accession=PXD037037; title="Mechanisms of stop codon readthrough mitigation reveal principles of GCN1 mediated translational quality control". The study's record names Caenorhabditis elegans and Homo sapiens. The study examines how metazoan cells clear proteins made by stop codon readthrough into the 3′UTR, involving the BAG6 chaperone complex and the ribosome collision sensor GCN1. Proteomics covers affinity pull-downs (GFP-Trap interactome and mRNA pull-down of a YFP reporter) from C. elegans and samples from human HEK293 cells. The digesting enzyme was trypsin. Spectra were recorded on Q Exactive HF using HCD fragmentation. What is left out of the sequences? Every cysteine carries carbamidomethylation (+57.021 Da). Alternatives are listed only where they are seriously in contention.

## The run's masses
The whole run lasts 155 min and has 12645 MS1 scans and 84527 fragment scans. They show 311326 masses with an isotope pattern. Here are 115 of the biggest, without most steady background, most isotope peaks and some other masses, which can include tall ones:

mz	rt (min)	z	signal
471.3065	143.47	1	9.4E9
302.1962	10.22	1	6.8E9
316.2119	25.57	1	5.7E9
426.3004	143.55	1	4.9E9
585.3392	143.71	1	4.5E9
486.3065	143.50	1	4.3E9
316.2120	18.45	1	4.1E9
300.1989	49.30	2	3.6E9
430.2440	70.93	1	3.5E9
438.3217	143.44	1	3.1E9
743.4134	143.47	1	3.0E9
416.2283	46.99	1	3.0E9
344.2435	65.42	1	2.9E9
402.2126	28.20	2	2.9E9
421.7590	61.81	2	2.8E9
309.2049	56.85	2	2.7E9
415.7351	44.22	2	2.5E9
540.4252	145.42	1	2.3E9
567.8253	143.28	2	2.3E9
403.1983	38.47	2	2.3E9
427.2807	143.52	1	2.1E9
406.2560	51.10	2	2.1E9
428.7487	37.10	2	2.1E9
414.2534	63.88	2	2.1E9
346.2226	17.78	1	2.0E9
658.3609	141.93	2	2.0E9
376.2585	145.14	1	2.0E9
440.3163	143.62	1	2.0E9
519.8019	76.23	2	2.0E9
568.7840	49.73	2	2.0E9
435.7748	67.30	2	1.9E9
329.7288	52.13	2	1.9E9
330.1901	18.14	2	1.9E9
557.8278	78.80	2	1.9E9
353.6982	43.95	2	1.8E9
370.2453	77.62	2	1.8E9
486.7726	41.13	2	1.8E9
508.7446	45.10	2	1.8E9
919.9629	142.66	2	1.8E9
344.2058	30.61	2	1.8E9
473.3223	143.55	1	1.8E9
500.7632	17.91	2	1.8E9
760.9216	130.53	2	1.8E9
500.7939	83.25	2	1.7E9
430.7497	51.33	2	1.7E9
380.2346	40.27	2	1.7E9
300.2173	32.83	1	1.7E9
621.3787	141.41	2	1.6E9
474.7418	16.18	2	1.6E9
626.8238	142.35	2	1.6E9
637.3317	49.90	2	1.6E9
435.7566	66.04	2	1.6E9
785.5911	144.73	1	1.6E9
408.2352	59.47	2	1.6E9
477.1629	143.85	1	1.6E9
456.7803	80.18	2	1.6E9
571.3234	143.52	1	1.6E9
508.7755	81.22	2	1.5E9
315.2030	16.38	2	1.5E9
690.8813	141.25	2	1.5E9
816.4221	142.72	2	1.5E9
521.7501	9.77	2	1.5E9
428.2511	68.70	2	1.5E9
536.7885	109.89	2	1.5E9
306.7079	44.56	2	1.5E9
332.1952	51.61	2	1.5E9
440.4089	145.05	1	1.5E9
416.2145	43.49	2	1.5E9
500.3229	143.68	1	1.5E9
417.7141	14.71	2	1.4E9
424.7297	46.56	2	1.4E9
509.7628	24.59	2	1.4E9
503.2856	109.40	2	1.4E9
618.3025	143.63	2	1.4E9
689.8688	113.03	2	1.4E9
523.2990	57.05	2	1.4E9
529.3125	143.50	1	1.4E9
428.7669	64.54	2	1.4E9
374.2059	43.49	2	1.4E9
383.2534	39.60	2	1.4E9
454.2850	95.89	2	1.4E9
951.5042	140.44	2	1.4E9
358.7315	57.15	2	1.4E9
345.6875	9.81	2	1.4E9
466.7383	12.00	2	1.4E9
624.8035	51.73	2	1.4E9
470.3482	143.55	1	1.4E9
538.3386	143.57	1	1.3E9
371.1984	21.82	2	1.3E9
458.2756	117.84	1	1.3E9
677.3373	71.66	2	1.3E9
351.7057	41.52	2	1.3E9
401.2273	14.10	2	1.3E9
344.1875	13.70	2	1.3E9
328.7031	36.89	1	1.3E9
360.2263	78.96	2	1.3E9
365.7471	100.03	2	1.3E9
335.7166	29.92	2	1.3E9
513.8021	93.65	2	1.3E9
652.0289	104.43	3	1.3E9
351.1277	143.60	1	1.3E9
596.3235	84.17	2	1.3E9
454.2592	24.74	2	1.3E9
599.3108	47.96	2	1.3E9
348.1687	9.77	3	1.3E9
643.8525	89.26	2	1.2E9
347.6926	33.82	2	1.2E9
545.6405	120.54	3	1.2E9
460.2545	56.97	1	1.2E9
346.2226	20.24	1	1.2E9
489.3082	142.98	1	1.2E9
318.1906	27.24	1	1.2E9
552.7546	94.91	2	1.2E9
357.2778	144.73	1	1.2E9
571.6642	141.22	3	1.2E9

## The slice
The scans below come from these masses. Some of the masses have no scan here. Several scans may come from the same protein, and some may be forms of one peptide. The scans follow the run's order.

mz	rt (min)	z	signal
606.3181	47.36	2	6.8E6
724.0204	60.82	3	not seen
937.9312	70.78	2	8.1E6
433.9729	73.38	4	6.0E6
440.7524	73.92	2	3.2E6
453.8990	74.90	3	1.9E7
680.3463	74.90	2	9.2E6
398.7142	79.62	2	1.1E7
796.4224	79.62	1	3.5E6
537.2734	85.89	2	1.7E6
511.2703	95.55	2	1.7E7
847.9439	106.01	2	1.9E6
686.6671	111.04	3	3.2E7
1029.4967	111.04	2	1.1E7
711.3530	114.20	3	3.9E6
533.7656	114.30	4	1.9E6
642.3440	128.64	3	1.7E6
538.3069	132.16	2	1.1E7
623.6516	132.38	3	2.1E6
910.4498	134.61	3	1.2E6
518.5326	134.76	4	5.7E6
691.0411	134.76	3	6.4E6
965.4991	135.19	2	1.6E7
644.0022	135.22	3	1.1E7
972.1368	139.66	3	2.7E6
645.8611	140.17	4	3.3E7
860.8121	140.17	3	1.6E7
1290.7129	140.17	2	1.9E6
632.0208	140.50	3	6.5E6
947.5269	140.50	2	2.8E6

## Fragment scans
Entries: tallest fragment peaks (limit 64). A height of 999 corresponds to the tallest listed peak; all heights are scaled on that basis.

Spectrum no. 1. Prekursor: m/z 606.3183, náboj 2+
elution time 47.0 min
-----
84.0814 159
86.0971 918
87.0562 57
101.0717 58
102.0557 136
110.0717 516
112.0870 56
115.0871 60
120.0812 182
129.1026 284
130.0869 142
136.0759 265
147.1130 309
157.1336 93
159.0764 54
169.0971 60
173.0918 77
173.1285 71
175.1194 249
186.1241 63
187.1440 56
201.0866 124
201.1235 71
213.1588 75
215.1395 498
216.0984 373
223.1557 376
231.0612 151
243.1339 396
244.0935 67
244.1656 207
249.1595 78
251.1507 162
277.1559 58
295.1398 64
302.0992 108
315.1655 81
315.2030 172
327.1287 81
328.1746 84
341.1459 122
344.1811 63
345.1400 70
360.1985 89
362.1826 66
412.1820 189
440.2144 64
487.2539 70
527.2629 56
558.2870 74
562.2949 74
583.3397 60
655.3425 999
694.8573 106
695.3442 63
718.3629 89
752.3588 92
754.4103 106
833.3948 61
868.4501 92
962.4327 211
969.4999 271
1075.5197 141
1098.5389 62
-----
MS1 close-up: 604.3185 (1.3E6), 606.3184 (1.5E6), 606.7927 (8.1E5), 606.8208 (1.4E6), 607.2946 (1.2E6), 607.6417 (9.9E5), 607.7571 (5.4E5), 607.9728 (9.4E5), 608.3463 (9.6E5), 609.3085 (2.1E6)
Match: IETNVPAGDAPK
Estimated confidence: almost certain, 99%
Competing matches: -
Fragment ions: 84.0814: K-17 immonium; 86.0971: L/I immonium; 87.0562: N immonium; 102.0557: E immonium; 129.1026: y(1)-18; 130.0869: y(1)-17; 147.1130: y(1); 169.0971: int PA; 215.1395: a(2); 216.0984: int TN; 243.1339: b(2); 244.0935: int AGD; 244.1656: y(2); 315.1655: int TNV; 315.2030: y(3); 327.1287: int ETN-18; 328.1746: y(7)^2; 341.1459: int PAGD; 344.1811: b(3); 345.1400: int ETN; 412.1820: int PAGDA; 440.2144: b(4)-18; 487.2539: y(5); 558.2870: y(6); 655.3425: y(7); 754.4103: y(8); 868.4501: y(9); 969.4999: y(10); 1098.5389: y(11)

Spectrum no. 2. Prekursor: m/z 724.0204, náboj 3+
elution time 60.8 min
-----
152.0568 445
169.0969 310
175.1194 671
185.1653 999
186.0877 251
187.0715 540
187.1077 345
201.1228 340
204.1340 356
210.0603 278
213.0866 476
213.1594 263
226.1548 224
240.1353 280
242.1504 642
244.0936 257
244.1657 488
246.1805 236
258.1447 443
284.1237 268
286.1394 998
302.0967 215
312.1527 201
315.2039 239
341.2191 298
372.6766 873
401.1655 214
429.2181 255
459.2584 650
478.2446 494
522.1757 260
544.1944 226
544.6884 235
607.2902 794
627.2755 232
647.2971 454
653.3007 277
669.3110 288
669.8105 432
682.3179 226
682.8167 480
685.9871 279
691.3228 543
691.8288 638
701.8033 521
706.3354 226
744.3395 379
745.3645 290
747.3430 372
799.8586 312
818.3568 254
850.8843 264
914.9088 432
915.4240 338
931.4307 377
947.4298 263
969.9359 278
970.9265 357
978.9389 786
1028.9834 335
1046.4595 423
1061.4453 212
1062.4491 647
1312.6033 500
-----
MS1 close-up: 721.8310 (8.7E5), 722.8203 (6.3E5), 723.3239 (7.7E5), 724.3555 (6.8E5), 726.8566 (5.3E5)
Match: LVQQNVRDEDDLHEAMTR isolated at M+1
Estimated confidence: almost certain, 99%
Competing matches: -
Fragment ions: 175.1194: y(1); 185.1653: a(2); 213.1594: b(2); 341.2191: b(3); 372.6766: y(6)^2; 429.2181: y(7)^2; 478.2446: y(4); 607.2902: y(5); 685.9871: y(17)^3; 744.3395: y(6); 850.8843: y(14)^2; 914.9088: y(15)^2; 947.4298: b(16)^2; 969.9359: y(16)-18^2; 978.9389: y(16)^2; 1312.6033: b(11)

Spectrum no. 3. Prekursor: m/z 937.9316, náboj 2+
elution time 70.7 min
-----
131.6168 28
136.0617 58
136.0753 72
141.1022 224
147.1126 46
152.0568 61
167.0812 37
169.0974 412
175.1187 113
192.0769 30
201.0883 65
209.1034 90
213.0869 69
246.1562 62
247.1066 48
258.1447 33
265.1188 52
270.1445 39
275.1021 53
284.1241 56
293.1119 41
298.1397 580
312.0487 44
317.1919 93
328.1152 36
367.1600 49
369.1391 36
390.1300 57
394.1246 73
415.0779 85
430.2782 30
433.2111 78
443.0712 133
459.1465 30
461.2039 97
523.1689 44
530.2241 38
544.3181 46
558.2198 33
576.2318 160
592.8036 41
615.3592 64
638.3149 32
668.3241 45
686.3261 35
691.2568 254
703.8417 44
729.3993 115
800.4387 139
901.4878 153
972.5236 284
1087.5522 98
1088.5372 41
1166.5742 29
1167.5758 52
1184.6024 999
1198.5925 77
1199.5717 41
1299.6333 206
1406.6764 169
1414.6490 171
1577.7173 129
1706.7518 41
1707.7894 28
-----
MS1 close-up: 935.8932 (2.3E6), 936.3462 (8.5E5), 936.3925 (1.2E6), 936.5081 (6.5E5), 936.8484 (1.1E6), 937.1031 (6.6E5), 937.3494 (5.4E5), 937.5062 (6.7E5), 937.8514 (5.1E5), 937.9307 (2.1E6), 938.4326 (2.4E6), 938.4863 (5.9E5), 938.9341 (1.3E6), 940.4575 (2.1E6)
Match: none found

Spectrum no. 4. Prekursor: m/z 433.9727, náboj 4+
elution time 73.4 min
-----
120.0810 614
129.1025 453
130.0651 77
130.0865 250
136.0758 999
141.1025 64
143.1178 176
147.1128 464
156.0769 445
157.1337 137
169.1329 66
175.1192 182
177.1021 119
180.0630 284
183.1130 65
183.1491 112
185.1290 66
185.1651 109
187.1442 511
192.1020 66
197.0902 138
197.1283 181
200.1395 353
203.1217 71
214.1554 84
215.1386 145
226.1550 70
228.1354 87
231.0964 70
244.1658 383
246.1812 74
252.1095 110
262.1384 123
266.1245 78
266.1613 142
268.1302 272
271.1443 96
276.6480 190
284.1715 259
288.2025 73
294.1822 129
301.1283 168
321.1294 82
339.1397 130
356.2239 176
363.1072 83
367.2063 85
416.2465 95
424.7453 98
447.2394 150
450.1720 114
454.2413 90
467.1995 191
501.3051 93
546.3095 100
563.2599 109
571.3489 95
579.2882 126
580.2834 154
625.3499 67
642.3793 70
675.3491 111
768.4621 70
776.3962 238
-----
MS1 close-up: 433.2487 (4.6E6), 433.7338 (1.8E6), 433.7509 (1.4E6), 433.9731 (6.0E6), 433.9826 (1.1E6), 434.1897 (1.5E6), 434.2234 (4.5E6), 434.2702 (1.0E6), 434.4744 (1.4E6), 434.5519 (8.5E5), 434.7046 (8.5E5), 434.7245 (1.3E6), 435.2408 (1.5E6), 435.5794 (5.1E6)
Match: SNHQLYTLTEVYHK
Estimated confidence: almost certain, 99%
Competing matches: -
Fragment ions: 129.1025: y(1)-18; 130.0865: y(1)-17; 136.0758: Y immonium; 147.1128: y(1); 266.1613: y(2)-18; 284.1715: y(2); 321.1294: b(3)-18; 339.1397: b(3); 447.2394: y(3); 450.1720: b(4)-17; 467.1995: b(4); 546.3095: y(4); 563.2599: b(5)-17; 580.2834: b(5); 675.3491: y(5); 776.3962: y(6)

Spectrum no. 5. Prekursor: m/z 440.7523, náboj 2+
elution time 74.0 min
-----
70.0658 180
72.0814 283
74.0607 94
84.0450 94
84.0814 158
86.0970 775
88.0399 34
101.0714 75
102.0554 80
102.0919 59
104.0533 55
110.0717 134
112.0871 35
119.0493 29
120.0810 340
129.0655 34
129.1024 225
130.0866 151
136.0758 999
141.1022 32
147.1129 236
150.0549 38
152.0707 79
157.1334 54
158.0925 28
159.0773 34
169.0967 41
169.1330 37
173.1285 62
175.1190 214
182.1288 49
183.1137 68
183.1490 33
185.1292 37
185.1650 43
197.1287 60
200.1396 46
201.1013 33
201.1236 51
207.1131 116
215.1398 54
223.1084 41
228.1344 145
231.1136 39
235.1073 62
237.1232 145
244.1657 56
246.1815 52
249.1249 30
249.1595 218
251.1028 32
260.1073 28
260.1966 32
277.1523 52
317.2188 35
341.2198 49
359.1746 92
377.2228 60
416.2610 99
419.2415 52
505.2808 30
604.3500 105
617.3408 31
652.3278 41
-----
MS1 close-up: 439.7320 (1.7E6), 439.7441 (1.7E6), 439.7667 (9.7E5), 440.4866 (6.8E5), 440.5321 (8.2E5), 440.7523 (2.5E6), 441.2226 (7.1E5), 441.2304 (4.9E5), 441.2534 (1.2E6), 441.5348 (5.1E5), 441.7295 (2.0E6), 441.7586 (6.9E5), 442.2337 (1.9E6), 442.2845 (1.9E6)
Match: YLVQMVK
Estimated confidence: more likely than not, 80%
Competing matches: -
Fragment ions: 72.0814: V immonium; 84.0450: Q-17 immonium; 84.0814: K-17 immonium; 86.0970: L/I immonium; 101.0714: Q immonium; 104.0533: M immonium; 129.1024: y(1)-18; 130.0866: y(1)-17; 136.0758: Y immonium; 147.1129: y(1); 200.1396: int VQ-28; 228.1344: int VQ; 246.1815: y(2); 249.1595: a(2); 260.1073: int QM; 277.1523: b(2); 341.2198: int LVQ; 359.1746: int VQM; 377.2228: y(3); 505.2808: y(4); 604.3500: y(5)

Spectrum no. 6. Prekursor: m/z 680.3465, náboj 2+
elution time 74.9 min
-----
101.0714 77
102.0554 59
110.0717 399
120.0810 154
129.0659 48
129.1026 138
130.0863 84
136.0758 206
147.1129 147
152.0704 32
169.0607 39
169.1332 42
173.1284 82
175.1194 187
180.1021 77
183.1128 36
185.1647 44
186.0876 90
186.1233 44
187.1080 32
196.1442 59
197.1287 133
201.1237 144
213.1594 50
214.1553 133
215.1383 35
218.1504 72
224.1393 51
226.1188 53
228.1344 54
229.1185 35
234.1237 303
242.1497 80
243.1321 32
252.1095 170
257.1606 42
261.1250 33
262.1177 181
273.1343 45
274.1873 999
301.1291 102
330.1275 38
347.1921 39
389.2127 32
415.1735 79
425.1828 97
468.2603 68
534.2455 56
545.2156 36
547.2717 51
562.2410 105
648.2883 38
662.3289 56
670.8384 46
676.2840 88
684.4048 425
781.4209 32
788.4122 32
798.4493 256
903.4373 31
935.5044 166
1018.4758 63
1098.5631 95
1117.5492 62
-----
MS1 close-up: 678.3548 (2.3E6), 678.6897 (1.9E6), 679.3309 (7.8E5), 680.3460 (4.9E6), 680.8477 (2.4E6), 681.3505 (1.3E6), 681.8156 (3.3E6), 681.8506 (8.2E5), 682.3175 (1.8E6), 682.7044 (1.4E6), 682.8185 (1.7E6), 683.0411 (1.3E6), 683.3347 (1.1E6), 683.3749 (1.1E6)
Match: NFYHNPVVDVR
Estimated confidence: almost certain, 99%
Competing matches: -
Fragment ions: 110.0717: H immonium; 120.0810: F immonium; 136.0758: Y immonium; 169.1332: int PV-28; 175.1194: y(1); 197.1287: int PV; 234.1237: a(2); 252.1095: int HN; 257.1606: y(2)-17; 262.1177: b(2); 273.1343: int YH-28; 274.1873: y(2); 301.1291: int YH; 330.1275: b(5)-17^2; 389.2127: y(3); 415.1735: int YHN; 425.1828: b(3); 468.2603: y(8)^2; 534.2455: a(4); 545.2156: b(4)-17; 562.2410: b(4); 648.2883: a(5); 676.2840: b(5); 684.4048: y(6); 781.4209: y(7)-17; 798.4493: y(7); 935.5044: y(8); 1098.5631: y(9)
Probable second peptide in the scan: QLVDDLQAEEAK, charge 2, m/z 679.85; its peaks: 147.1129: y(1); 218.1504: y(2); 242.1497: b(2); 347.1921: y(3); 547.2717: y(5); 788.4122: y(7); 903.4373: y(8); 1018.4758: y(9)

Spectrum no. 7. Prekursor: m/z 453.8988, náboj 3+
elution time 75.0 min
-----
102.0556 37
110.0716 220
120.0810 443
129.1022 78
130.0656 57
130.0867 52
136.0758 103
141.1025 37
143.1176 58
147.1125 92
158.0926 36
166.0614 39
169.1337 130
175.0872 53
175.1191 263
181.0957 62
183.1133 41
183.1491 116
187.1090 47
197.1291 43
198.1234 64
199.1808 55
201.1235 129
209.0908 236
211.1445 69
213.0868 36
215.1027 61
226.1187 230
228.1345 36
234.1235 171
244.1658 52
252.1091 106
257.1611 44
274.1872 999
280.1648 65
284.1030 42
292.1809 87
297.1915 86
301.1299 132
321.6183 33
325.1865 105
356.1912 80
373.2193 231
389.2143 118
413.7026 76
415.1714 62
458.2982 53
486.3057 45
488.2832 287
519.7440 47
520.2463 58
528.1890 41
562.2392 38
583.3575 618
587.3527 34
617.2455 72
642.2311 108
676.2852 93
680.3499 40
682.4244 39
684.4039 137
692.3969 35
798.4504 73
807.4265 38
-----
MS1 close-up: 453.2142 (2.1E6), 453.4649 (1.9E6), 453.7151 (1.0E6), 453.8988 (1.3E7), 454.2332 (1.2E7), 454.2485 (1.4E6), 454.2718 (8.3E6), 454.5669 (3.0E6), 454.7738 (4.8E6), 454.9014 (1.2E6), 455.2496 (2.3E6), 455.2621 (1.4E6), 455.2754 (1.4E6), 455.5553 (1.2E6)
The same neutral mass as scan 6, at another charge and at about the same time. Recurring here: that scan's b(4), b(5), y(1), y(2), y(3), y(6) and y(7).
Match: NFYHNPVVDVR
Estimated confidence: almost certain, 99%
Competing matches: -
Fragment ions: 110.0716: H immonium; 120.0810: F immonium; 136.0758: Y immonium; 158.0926: y(1)-17; 169.1337: int PV-28; 175.1191: y(1); 187.1090: int VD-28; 197.1291: int PV; 215.1027: int VD; 234.1235: a(2); 252.1091: int HN; 257.1611: y(2)-17; 274.1872: y(2); 301.1299: int YH; 389.2143: y(3); 415.1714: int YHN; 488.2832: y(4); 562.2392: b(4); 587.3527: y(5); 676.2852: b(5); 684.4039: y(6); 798.4504: y(7)

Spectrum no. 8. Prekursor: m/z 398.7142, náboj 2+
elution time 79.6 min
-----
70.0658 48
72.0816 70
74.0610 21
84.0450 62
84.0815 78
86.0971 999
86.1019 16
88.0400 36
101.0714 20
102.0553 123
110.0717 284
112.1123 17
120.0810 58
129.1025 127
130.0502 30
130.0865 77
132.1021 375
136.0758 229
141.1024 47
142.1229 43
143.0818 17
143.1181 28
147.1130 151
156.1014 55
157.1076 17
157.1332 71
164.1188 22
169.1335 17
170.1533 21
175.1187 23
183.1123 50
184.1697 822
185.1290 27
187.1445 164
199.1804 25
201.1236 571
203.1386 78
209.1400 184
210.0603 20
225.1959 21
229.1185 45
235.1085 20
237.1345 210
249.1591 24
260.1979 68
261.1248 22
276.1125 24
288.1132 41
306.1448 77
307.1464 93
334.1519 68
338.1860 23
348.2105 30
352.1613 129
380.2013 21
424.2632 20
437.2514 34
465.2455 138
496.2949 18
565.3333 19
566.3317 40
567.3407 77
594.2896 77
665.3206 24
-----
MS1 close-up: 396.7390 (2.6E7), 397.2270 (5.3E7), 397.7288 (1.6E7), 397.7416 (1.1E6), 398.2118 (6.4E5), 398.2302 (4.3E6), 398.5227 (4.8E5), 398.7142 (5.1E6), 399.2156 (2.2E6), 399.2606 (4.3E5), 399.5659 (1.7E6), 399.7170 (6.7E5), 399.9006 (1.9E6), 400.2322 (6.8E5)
Match: HVDLEAL
Estimated confidence: highly likely, 95%
Competing matches: -
Fragment ions: 72.0816: V immonium; 84.0450: E-18 immonium; 86.0971: L/I immonium; 88.0400: D immonium; 102.0553: E immonium; 110.0717: H immonium; 132.1021: y(1); 185.1290: y(2)-18; 201.1236: int DL-28; 203.1386: y(2); 209.1400: a(2); 229.1185: int DL; 237.1345: b(2); 334.1519: b(3)-18; 352.1613: b(3); 437.2514: a(4); 465.2455: b(4); 594.2896: b(5); 665.3206: b(6)

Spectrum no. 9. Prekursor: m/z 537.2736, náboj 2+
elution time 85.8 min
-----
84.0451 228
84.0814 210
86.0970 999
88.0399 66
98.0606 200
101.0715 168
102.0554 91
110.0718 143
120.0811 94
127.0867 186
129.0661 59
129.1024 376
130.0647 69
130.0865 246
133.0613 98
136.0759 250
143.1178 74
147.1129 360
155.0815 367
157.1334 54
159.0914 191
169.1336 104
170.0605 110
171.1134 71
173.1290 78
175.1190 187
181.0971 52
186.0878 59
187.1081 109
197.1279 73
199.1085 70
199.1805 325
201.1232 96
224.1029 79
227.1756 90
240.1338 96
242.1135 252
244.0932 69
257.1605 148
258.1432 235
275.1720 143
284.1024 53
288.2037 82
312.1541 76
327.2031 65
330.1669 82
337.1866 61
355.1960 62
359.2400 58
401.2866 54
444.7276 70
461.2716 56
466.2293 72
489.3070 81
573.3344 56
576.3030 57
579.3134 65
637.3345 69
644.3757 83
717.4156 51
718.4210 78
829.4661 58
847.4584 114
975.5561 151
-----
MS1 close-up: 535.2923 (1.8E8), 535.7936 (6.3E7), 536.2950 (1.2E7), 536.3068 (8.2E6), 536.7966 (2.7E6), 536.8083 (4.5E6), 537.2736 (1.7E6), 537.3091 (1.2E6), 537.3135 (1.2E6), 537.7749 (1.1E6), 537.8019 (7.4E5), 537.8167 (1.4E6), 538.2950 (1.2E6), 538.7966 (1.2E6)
Match: WNEAGDLLR
Estimated confidence: almost certain, 98%
Competing matches: -
Fragment ions: 84.0451: E-18 immonium; 86.0970: L/I immonium; 88.0399: D immonium; 102.0554: E immonium; 159.0914: W immonium; 175.1190: y(1); 284.1024: b(2)-17; 288.2037: y(2); 401.2866: y(3); 573.3344: y(5); 644.3757: y(6)

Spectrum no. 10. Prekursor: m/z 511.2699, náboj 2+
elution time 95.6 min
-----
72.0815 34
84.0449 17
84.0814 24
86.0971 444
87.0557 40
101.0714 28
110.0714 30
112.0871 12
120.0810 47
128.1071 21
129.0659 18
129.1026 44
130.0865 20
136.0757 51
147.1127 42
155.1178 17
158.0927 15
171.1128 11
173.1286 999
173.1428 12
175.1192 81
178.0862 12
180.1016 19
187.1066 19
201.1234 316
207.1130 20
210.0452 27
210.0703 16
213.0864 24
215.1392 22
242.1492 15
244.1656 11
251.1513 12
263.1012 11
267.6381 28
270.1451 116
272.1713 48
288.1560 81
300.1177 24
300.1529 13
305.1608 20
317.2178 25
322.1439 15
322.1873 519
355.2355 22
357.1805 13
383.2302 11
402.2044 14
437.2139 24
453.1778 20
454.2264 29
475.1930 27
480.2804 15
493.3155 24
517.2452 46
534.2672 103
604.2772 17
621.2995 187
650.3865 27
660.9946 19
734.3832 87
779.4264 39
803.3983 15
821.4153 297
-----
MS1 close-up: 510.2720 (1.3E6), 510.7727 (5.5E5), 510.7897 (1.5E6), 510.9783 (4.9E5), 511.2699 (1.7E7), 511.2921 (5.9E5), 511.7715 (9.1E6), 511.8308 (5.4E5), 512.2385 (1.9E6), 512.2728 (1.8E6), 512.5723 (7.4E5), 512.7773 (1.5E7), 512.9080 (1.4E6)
Match: SLSLSPDFR
Estimated confidence: almost certain, 99%
Competing matches: -
Fragment ions: 86.0971: L/I immonium; 112.0871: R-17 immonium; 120.0810: F immonium; 158.0927: y(1)-17; 173.1286: a(2); 175.1192: y(1); 201.1234: b(2); 213.0864: int PD; 263.1012: int DF; 267.6381: y(4)^2; 270.1451: b(3)-18; 288.1560: b(3); 300.1177: int SPD; 305.1608: y(2)-17; 322.1873: y(2); 383.2302: b(4)-18; 402.2044: y(7)-18^2; 437.2139: y(3); 517.2452: y(4)-17; 534.2672: y(4); 604.2772: y(5)-17; 621.2995: y(5); 734.3832: y(6); 803.3983: y(7)-18; 821.4153: y(7)

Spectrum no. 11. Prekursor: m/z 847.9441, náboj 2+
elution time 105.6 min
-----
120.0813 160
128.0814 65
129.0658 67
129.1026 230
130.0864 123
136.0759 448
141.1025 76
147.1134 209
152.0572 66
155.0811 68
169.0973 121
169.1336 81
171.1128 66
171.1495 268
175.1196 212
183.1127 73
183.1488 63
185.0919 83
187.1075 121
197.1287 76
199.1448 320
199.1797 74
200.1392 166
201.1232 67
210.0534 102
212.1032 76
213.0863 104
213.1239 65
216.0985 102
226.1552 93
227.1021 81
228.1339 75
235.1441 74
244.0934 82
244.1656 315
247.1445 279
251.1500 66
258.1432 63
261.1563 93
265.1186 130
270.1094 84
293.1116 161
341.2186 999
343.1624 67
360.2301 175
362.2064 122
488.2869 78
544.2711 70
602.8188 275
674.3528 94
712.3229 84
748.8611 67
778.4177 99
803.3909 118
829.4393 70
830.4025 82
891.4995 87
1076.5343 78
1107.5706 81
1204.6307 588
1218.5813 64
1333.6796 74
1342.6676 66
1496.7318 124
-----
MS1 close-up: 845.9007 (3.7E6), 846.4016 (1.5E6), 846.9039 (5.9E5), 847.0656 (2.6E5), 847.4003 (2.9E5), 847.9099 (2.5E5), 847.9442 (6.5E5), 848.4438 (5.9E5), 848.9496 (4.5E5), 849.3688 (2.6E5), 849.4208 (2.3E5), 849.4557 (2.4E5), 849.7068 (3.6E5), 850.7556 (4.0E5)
Match: VVYEPSELAQEFRK
Estimated confidence: almost certain, 99%
Competing matches: -
Fragment ions: 120.0813: F immonium; 129.1026: y(1)-18; 130.0864: y(1)-17; 136.0759: Y immonium; 147.1134: y(1); 171.1495: a(2); 199.1448: b(2); 362.2064: b(3); 602.8188: y(10)^2; 748.8611: y(12)^2; 778.4177: y(6); 891.4995: y(7); 1107.5706: y(9); 1204.6307: y(10); 1333.6796: y(11); 1496.7318: y(12)

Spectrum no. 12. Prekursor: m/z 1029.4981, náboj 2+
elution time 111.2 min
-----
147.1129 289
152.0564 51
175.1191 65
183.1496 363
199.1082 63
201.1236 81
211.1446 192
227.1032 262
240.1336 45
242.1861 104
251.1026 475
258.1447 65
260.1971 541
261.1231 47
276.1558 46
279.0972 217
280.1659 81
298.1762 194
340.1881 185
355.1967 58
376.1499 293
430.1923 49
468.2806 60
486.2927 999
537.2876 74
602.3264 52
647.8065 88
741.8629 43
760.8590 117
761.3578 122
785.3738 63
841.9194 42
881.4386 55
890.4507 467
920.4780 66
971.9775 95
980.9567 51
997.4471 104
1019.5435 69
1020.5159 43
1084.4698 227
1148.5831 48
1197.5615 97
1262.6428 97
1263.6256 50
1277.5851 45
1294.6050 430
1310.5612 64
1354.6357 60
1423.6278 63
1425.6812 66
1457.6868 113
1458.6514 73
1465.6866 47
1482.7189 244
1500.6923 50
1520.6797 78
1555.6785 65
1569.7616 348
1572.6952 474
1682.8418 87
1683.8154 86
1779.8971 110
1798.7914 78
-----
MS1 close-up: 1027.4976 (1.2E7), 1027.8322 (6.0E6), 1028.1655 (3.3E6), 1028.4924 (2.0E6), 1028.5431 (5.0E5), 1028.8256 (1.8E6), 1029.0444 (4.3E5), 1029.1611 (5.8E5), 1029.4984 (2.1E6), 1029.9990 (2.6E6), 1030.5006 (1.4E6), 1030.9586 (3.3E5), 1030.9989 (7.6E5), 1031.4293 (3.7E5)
Match: DYPLSGYNEVRYDPELK
Estimated confidence: almost certain, 99%
Competing matches: -
Fragment ions: 147.1129: y(1); 183.1496: int PL-28; 199.1082: int PE-28; 201.1236: int LS; 211.1446: int PL; 227.1032: int PE; 240.1336: int LSG-18; 242.1861: y(2)-18; 251.1026: a(2); 258.1447: int LSG; 260.1971: y(2); 261.1231: int YP; 279.0972: b(2); 280.1659: int PLS-18; 298.1762: int PLS; 340.1881: int PEL; 355.1967: int PLSG; 376.1499: b(3); 468.2806: y(4)-18; 486.2927: y(4); 647.8065: b(11)^2; 741.8629: y(12)^2; 785.3738: y(13)^2; 841.9194: y(14)^2; 881.4386: y(15)-18^2; 890.4507: y(15)^2; 920.4780: y(7); 971.9775: y(16)^2; 1019.5435: y(8); 1148.5831: y(9); 1262.6428: y(10); 1277.5851: b(11)-17; 1294.6050: b(11); 1425.6812: y(11); 1457.6868: b(12); 1465.6866: y(12)-17; 1482.7189: y(12); 1555.6785: b(13)-17; 1569.7616: y(13); 1572.6952: b(13); 1682.8418: y(14); 1779.8971: y(15); 1798.7914: b(15)

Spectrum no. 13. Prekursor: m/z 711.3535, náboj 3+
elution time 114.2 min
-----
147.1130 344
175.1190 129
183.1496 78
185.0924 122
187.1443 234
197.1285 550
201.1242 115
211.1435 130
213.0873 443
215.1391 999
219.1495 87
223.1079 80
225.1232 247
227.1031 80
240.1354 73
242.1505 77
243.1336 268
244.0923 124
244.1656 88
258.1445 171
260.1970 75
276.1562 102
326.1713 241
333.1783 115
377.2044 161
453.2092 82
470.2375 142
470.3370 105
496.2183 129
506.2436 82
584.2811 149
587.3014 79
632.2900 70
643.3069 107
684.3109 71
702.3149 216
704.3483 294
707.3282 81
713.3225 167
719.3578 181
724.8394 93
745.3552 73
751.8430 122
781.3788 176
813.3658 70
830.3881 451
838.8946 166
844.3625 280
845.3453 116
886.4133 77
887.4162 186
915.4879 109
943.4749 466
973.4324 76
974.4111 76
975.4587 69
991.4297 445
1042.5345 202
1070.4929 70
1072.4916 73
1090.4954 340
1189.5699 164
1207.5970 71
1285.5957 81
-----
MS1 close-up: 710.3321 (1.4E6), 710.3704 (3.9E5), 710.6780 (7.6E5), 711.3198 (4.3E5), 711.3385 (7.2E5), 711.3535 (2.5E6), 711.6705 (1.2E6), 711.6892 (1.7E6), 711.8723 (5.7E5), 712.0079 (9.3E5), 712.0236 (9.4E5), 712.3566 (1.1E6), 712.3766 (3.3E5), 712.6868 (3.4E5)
Match: KIDTEDQLVVFMENHGEK
Estimated confidence: almost certain, 99%
Competing matches: -
Fragment ions: 147.1130: y(1); 258.1445: y(2)-18; 276.1562: y(2); 333.1783: y(3); 453.2092: y(4)-17; 470.2375: y(4); 496.2183: y(8)^2; 584.2811: y(5); 587.3014: b(5); 684.3109: b(6)-18; 713.3225: y(6); 813.3658: b(7)-17; 830.3881: b(7); 844.3625: y(7); 943.4749: b(8); 973.4324: y(8)-18; 974.4111: y(8)-17; 991.4297: y(8); 1042.5345: b(9); 1072.4916: y(9)-18; 1090.4954: y(9); 1189.5699: y(10)

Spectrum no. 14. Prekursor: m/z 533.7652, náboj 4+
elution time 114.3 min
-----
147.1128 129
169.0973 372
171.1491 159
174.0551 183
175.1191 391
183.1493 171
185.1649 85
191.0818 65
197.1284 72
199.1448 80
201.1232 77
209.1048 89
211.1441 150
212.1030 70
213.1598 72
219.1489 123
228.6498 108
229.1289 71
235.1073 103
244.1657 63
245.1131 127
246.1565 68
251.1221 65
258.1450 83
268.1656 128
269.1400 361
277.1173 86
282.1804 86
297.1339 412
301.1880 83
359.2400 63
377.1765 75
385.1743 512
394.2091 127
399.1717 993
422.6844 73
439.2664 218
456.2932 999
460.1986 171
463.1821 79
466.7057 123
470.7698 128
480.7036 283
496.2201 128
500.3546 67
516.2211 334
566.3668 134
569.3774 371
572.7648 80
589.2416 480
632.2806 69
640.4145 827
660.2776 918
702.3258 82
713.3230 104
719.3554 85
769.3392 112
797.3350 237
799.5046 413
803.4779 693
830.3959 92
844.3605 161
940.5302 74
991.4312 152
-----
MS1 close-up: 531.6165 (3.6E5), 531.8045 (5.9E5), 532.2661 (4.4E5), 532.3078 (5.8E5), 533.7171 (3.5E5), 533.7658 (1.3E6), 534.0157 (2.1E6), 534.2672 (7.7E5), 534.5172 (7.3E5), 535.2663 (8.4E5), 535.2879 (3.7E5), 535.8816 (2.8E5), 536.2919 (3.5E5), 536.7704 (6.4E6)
Same neutral mass as scan 13, in a different charge state and at about the same time. The peaks in common include scan 13's b(7), y(1), y(6), y(7), y(8) and y(8)^2.
Match: KIDTEDQLVVFMENHGEK
Estimated confidence: highly likely, 90%
Competing matches: -
Fragment ions: 147.1128: y(1); 258.1450: y(2)-18; 422.6844: y(7)^2; 496.2201: y(8)^2; 702.3258: b(6); 713.3230: y(6); 830.3959: b(7); 844.3605: y(7); 991.4312: y(8)

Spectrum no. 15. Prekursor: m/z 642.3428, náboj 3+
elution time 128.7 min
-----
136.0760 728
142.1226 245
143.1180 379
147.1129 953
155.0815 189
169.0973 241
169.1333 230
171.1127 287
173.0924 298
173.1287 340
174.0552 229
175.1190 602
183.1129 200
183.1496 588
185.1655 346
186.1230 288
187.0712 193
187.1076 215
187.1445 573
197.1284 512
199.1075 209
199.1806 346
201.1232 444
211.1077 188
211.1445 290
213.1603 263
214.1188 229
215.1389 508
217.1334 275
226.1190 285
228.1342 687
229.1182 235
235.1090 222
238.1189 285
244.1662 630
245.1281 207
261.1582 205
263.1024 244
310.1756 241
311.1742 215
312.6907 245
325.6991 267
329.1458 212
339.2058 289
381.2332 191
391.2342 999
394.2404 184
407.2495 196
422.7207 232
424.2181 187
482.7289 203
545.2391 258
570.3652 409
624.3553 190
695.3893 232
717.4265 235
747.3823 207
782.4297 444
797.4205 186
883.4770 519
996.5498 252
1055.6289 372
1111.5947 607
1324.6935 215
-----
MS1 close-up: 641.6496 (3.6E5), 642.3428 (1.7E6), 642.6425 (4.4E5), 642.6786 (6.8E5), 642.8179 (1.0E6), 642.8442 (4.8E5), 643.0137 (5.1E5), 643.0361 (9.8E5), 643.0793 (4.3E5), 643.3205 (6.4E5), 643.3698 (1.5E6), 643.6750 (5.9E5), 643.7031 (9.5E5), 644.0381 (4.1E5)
Match: LTADSINVDLTSAAQHLR
Estimated confidence: almost certain, 99%
Competing matches: -
Fragment ions: 175.1190: y(1); 187.1445: a(2); 197.1284: b(2)-18; 215.1389: b(2); 329.1458: int NVD; 407.2495: y(3)-18; 624.3553: y(5); 695.3893: y(6); 782.4297: y(7); 883.4770: y(8); 996.5498: y(9); 1111.5947: y(10); 1324.6935: y(12)

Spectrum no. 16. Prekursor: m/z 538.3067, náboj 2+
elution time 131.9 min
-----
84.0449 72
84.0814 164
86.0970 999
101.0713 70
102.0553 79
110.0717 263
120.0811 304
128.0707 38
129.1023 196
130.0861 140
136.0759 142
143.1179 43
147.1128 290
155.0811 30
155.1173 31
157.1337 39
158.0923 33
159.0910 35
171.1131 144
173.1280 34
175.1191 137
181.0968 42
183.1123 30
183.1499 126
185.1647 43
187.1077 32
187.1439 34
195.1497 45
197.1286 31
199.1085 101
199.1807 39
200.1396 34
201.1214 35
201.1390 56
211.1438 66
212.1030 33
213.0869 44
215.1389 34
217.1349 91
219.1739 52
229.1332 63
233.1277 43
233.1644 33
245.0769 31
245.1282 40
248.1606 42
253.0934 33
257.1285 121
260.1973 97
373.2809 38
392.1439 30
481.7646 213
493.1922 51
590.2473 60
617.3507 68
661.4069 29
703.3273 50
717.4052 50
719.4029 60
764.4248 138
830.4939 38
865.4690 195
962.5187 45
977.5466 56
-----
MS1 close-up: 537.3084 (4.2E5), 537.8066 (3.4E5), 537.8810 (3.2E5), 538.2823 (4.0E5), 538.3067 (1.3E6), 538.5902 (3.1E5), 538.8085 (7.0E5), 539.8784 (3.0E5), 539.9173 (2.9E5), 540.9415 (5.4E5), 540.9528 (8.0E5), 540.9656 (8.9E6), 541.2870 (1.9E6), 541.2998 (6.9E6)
Match: IPTFDEILK
Estimated confidence: almost certain, 99%
Competing matches: -
Fragment ions: 84.0449: E-18 immonium; 84.0814: K-17 immonium; 86.0970: L/I immonium; 102.0553: E immonium; 120.0811: F immonium; 129.1023: y(1)-18; 130.0861: y(1)-17; 147.1128: y(1); 171.1131: int PT-28; 181.0968: int PT-18; 183.1499: a(2); 199.1085: int PT; 211.1438: b(2); 245.0769: int DE; 260.1973: y(2); 373.2809: y(3); 392.1439: int FDE; 481.7646: y(8)^2; 493.1922: int TFDE; 590.2473: int PTFDE; 617.3507: y(5); 703.3273: b(6); 764.4248: y(6); 865.4690: y(7); 962.5187: y(8)

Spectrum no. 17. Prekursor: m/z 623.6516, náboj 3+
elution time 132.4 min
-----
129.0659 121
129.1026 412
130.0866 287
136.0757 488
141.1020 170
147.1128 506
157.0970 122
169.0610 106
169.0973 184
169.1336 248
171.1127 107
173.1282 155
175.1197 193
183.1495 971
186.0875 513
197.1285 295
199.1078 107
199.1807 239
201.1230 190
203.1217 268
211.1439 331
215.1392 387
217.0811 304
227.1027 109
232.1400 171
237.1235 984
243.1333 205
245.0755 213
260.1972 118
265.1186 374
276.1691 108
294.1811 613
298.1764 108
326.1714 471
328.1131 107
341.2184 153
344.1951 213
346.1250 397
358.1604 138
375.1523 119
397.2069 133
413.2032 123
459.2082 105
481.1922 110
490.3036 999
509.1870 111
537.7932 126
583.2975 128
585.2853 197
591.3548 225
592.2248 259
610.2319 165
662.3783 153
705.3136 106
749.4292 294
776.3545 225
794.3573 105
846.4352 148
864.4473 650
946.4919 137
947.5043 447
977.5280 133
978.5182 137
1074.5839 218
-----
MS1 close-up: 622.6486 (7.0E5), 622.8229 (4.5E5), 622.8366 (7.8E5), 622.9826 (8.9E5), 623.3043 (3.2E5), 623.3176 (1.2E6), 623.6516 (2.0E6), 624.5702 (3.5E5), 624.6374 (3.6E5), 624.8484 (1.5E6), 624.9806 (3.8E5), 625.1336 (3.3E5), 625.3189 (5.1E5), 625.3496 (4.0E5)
Match: TYTDEIAPIDSATPVFK isolated at M+1
Estimated confidence: almost certain, 99%
Competing matches: -
Fragment ions: 129.1026: y(1)-18; 130.0866: y(1)-17; 136.0757: Y immonium; 141.1020: int AP-28; 147.1128: y(1); 169.0973: int AP; 171.1127: int TP-28; 183.1495: int PI-28; 197.1285: y(3)^2; 199.1078: int TP; 211.1439: int PI; 215.1392: int EI-28; 217.0811: int TD; 237.1235: a(2); 243.1333: int EI; 245.0755: int DE; 265.1186: b(2); 276.1691: y(2)-18; 294.1811: y(2); 298.1764: int TPV; 326.1714: int PID; 328.1131: int TDE-18; 344.1951: int PVF; 346.1250: int TDE; 358.1604: int DEI; 375.1523: int DSAT; 397.2069: int APID; 413.2032: int PIDS; 459.2082: int TDEI; 481.1922: b(4); 490.3036: y(4); 509.1870: int YTDE; 537.7932: y(10)^2; 585.2853: int PIDSAT; 591.3548: y(5); 592.2248: b(5)-18; 610.2319: b(5); 705.3136: b(6)-18; 776.3545: b(7)-18; 794.3573: b(7); 846.4352: y(8)-18; 864.4473: y(8); 977.5280: y(9); 1074.5839: y(10)

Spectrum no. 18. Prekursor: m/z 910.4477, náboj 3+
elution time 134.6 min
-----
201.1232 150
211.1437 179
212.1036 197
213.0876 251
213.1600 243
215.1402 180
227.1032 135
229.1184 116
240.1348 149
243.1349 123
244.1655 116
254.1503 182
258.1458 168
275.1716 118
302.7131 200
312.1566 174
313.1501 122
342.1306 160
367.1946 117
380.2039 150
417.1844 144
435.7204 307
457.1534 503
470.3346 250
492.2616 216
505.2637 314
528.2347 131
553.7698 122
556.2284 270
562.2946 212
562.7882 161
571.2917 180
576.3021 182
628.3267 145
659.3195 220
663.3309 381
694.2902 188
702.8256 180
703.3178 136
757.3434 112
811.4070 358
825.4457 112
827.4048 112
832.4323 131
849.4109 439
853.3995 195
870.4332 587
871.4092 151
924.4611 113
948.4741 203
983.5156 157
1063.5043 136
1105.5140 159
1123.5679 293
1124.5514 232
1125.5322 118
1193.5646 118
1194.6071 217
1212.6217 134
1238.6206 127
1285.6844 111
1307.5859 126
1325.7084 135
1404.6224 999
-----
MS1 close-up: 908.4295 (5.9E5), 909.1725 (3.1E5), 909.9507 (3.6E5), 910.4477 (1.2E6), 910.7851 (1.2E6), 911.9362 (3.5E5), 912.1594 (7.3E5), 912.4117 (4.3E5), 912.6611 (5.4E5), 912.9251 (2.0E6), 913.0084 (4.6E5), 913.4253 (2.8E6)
Match: LPSTTQNQLGTALPDEDVWSATEQK
Estimated confidence: almost certain, 99%
Competing matches: -
Fragment ions: 211.1437: b(2); 213.0876: int PD; 258.1458: y(2)-17; 275.1716: y(2); 342.1306: int PDE; 457.1534: int PDED; 505.2637: y(4); 556.2284: int PDEDV; 576.3021: y(5); 628.3267: b(6); 663.3309: y(6); 702.8256: y(12)^2; 849.4109: y(7); 853.3995: b(8)-17; 870.4332: b(8); 948.4741: y(8); 983.5156: b(9); 1063.5043: y(9); 1123.5679: b(11)-18; 1124.5514: b(11)-17; 1194.6071: b(12)-18; 1212.6217: b(12); 1307.5859: y(11); 1325.7084: b(13); 1404.6224: y(12)

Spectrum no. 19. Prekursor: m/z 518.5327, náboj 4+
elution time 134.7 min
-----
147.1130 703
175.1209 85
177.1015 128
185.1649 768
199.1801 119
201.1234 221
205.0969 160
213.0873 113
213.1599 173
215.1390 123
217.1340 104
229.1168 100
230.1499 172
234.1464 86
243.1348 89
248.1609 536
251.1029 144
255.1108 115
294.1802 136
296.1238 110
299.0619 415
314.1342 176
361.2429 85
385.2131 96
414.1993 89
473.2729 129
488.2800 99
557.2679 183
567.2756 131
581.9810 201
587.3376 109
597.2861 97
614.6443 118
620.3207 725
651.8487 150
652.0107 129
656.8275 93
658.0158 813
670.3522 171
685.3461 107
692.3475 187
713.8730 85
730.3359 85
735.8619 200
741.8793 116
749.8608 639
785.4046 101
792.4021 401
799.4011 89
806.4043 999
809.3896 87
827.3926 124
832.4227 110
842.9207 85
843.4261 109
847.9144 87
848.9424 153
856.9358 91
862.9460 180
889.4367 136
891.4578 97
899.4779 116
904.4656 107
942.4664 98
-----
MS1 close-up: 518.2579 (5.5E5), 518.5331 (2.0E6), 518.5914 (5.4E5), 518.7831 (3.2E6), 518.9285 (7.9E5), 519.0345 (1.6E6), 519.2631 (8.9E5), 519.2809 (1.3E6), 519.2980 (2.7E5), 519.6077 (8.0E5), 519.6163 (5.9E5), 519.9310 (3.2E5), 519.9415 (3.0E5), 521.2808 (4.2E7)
Match: VIDRLGDEIDRIEGEITK
Estimated confidence: almost certain, 99%
Competing matches: -
Fragment ions: 147.1130: y(1); 185.1649: a(2); 213.1599: b(2); 230.1499: y(2)-18; 248.1609: y(2); 361.2429: y(3); 385.2131: b(7)^2; 473.2729: y(8)^2; 581.9810: y(15)^3; 620.3207: y(16)^3; 651.8487: y(11)^2; 658.0158: y(17)^3; 785.4046: y(14)-18^2

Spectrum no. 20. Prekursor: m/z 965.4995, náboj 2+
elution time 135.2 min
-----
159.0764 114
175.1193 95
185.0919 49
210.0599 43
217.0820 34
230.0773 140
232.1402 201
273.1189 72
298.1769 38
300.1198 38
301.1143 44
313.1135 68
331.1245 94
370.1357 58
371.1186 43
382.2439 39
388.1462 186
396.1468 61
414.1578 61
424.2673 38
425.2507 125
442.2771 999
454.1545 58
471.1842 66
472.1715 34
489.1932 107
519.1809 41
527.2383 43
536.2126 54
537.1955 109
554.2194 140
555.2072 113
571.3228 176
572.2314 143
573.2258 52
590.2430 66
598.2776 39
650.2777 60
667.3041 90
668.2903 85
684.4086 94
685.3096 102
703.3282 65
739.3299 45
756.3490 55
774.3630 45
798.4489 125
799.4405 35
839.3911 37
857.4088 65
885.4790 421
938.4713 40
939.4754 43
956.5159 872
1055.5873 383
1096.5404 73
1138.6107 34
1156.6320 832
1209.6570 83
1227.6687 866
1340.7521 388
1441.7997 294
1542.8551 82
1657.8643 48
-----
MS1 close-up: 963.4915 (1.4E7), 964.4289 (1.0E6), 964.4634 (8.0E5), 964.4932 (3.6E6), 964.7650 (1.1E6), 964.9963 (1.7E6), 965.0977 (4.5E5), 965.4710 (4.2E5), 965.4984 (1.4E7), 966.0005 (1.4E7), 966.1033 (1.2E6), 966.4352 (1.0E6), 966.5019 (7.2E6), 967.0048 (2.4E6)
Match: SANDTTLATVASNLEPIGR
Estimated confidence: almost certain, 99%
Competing matches: -
Fragment ions: 159.0764: b(2); 175.1193: y(1); 217.0820: int DT; 230.0773: int ND; 232.1402: y(2); 273.1189: b(3); 301.1143: int AND; 313.1135: int NDT-18; 331.1245: int NDT; 370.1357: b(4)-18; 371.1186: b(4)-17; 388.1462: b(4); 424.2673: y(4)-18; 425.2507: y(4)-17; 442.2771: y(4); 471.1842: b(5)-18; 472.1715: b(5)-17; 489.1932: b(5); 571.3228: y(5); 572.2314: b(6)-18; 590.2430: b(6); 684.4086: y(6); 685.3096: b(7)-18; 703.3282: b(7); 756.3490: b(8)-18; 774.3630: b(8); 798.4489: y(7); 885.4790: y(8); 956.5159: y(9); 1055.5873: y(10); 1156.6320: y(11); 1209.6570: y(12)-18; 1227.6687: y(12); 1340.7521: y(13); 1441.7997: y(14); 1542.8551: y(15); 1657.8643: y(16)

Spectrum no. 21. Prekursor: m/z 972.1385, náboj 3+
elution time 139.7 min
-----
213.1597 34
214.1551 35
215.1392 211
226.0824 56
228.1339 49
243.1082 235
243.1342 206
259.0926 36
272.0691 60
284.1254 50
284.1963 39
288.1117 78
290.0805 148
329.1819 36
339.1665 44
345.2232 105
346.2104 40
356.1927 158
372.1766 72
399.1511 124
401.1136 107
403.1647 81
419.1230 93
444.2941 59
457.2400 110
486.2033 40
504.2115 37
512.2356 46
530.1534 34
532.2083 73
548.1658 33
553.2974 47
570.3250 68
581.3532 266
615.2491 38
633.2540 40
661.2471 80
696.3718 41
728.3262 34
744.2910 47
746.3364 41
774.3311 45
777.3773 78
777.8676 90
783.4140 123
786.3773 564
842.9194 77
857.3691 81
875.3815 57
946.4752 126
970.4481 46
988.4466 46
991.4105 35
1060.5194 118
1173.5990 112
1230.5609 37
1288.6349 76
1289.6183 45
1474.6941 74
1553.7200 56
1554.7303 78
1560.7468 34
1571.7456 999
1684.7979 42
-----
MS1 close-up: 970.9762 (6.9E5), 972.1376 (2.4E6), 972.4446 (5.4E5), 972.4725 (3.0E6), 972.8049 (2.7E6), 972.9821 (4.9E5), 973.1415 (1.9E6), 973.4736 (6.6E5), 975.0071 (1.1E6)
Match: LEECEITLNQIPGEDLNYSDHVGLR
Estimated confidence: almost certain, 99%
Competing matches: -
Fragment ions: 215.1392: a(2); 228.1339: int LN; 243.1082: int NQ; 243.1342: b(2); 259.0926: int EE; 272.0691: int EC-18; 284.1254: int PGE; 290.0805: int EC; 329.1819: int TLN; 345.2232: y(3); 356.1927: int LNQ; 372.1766: b(3); 399.1511: int PGED; 401.1136: int EEC-18; 403.1647: int CEI; 419.1230: int EEC; 444.2941: y(4); 457.2400: int TLNQ; 504.2115: a(4); 512.2356: int PGEDL; 532.2083: b(4); 548.1658: int EECE; 581.3532: y(5); 633.2540: a(5); 661.2471: b(5); 696.3718: y(6); 746.3364: a(6); 774.3311: b(6); 777.3773: y(14)-18^2; 777.8676: y(14)-17^2; 783.4140: y(7); 786.3773: y(14)^2; 842.9194: y(15)^2; 857.3691: b(7)-18; 875.3815: b(7); 946.4752: y(8); 970.4481: b(8)-18; 1060.5194: y(9); 1173.5990: y(10); 1230.5609: b(10); 1288.6349: y(11); 1474.6941: y(13); 1553.7200: y(14)-18; 1554.7303: y(14)-17; 1571.7456: y(14)

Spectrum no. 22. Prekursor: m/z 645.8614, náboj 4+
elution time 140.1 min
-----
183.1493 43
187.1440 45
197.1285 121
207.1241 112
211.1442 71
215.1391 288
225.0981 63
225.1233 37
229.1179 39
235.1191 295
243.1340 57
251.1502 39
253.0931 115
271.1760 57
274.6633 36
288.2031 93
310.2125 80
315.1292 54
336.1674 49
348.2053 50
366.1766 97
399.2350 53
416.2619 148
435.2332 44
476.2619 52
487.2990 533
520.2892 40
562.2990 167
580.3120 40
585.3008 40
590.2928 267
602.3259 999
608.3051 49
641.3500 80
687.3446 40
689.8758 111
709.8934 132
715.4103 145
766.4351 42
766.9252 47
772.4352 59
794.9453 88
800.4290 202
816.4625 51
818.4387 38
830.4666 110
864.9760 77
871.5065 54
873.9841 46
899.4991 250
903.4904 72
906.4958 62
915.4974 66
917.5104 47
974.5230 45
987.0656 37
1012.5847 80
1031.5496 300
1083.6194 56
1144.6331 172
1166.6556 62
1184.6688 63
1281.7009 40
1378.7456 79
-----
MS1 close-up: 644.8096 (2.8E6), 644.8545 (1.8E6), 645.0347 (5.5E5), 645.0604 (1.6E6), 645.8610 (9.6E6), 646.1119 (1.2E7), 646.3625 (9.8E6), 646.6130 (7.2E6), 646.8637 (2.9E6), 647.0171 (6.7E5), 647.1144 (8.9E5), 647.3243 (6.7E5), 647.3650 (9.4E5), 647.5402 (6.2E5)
Match: ELIDHPLVIATPHLGASTIDAQLR
Estimated confidence: almost certain, 99%
Competing matches: -
Fragment ions: 183.1493: int PL-28; 207.1241: int HP-28; 211.1442: int PL; 215.1391: a(2); 225.0981: int DH-28; 225.1233: b(2)-18; 229.1179: int ID; 235.1191: int HP; 243.1340: b(2); 251.1502: int HL; 253.0931: int DH; 271.1760: y(2)-17; 288.2031: y(2); 310.2125: int PLV; 315.1292: int DAQ; 336.1674: int TPH; 348.2053: int HPL; 366.1766: int IDH; 399.2350: y(3)-17; 416.2619: y(3); 476.2619: int PHLGA; 487.2990: y(4); 580.3120: a(5); 585.3008: y(5)-17; 590.2928: b(5)-18; 602.3259: y(5); 608.3051: b(5); 641.3500: y(12)^2; 687.3446: b(6)-18; 689.8758: y(13)^2; 709.8934: b(13)-18^2; 715.4103: y(6); 766.4351: b(14)-18^2; 794.9453: b(15)-18^2; 800.4290: b(7)-18; 816.4625: y(7); 818.4387: b(7); 830.4666: b(16)-18^2; 873.9841: b(17)-18^2; 899.4991: b(8)-18; 903.4904: y(8); 917.5104: b(8); 974.5230: y(9); 987.0656: y(19)^2; 1012.5847: b(9)-18; 1031.5496: y(10); 1083.6194: b(10)-18; 1144.6331: y(11); 1184.6688: b(11)-18; 1281.7009: y(12); 1378.7456: y(13)

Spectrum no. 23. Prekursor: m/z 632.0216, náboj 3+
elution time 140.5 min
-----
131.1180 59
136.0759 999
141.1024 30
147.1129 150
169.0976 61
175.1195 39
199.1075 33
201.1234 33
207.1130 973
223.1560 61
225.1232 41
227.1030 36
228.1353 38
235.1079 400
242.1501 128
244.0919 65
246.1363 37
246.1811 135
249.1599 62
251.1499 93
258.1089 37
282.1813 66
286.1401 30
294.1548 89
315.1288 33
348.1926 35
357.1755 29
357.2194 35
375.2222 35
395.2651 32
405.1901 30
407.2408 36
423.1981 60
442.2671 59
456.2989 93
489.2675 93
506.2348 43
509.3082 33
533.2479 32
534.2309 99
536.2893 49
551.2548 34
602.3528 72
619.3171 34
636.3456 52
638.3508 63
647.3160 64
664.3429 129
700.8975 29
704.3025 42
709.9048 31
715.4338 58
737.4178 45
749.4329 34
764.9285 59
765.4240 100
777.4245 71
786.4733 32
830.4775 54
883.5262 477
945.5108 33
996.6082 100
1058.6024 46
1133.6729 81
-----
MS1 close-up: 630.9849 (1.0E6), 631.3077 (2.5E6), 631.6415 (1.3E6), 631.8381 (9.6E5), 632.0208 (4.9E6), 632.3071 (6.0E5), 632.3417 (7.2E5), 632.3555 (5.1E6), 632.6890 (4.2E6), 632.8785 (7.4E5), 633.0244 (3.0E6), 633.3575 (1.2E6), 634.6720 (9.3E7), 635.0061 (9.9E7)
Match: AYLQEGVHLPALLNEVK
Estimated confidence: almost certain, 99%
Competing matches: -
Fragment ions: 136.0759: Y immonium; 141.1024: int PA-28; 147.1129: y(1); 169.0976: int PA; 207.1130: a(2); 223.1560: int HL-28; 228.1353: int LN; 235.1079: b(2); 242.1501: int LQ; 244.0919: int NE; 246.1811: y(2); 251.1499: int HL; 258.1089: int QE; 282.1813: int LPA; 286.1401: int EGV; 294.1548: int GVH; 315.1288: int QEG; 348.1926: b(3); 357.1755: int LNE; 375.2222: y(3); 395.2651: int LPAL; 407.2408: int GVHL; 423.1981: int EGVH; 442.2671: y(8)^2; 489.2675: y(4); 509.3082: int PALLN; 602.3528: y(5); 638.3508: int PALLNE; 700.8975: y(13)-18^2; 709.9048: y(13)^2; 715.4338: y(6); 764.9285: y(14)-18^2; 765.4240: y(14)-17^2; 786.4733: y(7); 830.4775: y(15)^2; 883.5262: y(8); 996.6082: y(9); 1133.6729: y(10)

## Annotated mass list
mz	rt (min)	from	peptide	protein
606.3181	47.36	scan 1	IETNVPAGDAPK	Glycoprotein (D3KFX0)
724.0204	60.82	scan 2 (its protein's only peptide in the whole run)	LVQQNVRDEDDLHEAMTR isolated at M+1	mei-1 (rests on one peptide)
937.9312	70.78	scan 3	no label	-
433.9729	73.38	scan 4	SNHQLYTLTEVYHK	slc-30a9
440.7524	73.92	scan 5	YLVQMVK (uncertain)	dnj-11, if the peptide is right
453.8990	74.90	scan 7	NFYHNPVVDVR	uaf-2
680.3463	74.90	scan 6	NFYHNPVVDVR	uaf-2
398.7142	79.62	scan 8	HVDLEAL	slc-30a9
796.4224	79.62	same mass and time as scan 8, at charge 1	HVDLEAL	slc-30a9
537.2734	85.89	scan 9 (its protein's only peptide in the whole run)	WNEAGDLLR	mei-1 (rests on one peptide)
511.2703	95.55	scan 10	SLSLSPDFR	gpb-1
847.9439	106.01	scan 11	VVYEPSELAQEFRK	nuo-2
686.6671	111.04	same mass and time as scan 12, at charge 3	DYPLSGYNEVRYDPELK	nuo-2
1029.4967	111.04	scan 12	DYPLSGYNEVRYDPELK	nuo-2
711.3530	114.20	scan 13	KIDTEDQLVVFMENHGEK	slc-30a9
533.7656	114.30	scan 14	KIDTEDQLVVFMENHGEK	slc-30a9
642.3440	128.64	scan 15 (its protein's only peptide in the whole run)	LTADSINVDLTSAAQHLR	fbf-1 (rests on one peptide)
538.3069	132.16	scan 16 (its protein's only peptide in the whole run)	IPTFDEILK	Conserved secreted protein (O76673) (rests on one peptide)
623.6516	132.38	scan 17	TYTDEIAPIDSATPVFK isolated at M+1	nuo-2
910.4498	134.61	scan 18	LPSTTQNQLGTALPDEDVWSATEQK	dnj-11
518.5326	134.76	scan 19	VIDRLGDEIDRIEGEITK	slc-30a9
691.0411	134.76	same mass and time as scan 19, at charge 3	VIDRLGDEIDRIEGEITK	slc-30a9
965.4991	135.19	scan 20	SANDTTLATVASNLEPIGR	gpb-1
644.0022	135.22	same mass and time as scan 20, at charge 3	SANDTTLATVASNLEPIGR	gpb-1
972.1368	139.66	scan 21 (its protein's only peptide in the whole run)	LEECEITLNQIPGEDLNYSDHVGLR	T27F6.6 (rests on one peptide)
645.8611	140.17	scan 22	ELIDHPLVIATPHLGASTIDAQLR	phdh-1
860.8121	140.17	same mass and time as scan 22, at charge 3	ELIDHPLVIATPHLGASTIDAQLR	phdh-1
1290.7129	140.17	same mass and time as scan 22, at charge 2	ELIDHPLVIATPHLGASTIDAQLR	phdh-1
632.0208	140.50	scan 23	AYLQEGVHLPALLNEVK	slc-30a9
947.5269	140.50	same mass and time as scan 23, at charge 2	AYLQEGVHLPALLNEVK	slc-30a9

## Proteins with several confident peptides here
- Scans 2 and 9: 2 peptides of Meiotic spindle formation protein mei-1 (mei-1, P34808). These scans cover residues 28-36 and 71-88 of its 472 residues.
- Scans 4, 8, 13, 14, 19 and 23: 5 peptides of Proton-coupled zinc antiporter SLC30A9, mitochondrial (slc-30a9, Q3V5J4). These scans cover residues 103-116, 430-482 and 489-495 of its 495 residues.
- Scans 10 and 20: 2 peptides of Guanine nucleotide-binding protein subunit beta-1 (gpb-1, P17343). These scans cover residues 24-42 and 189-197 of its 340 residues.
- Scans 11, 12 and 17: 3 peptides of NADH dehydrogenase [ubiquinone] iron-sulfur protein 3, mitochondrial (nuo-2, Q86NC2). These scans cover residues 142-158, 198-214 and 216-229 of its 268 residues.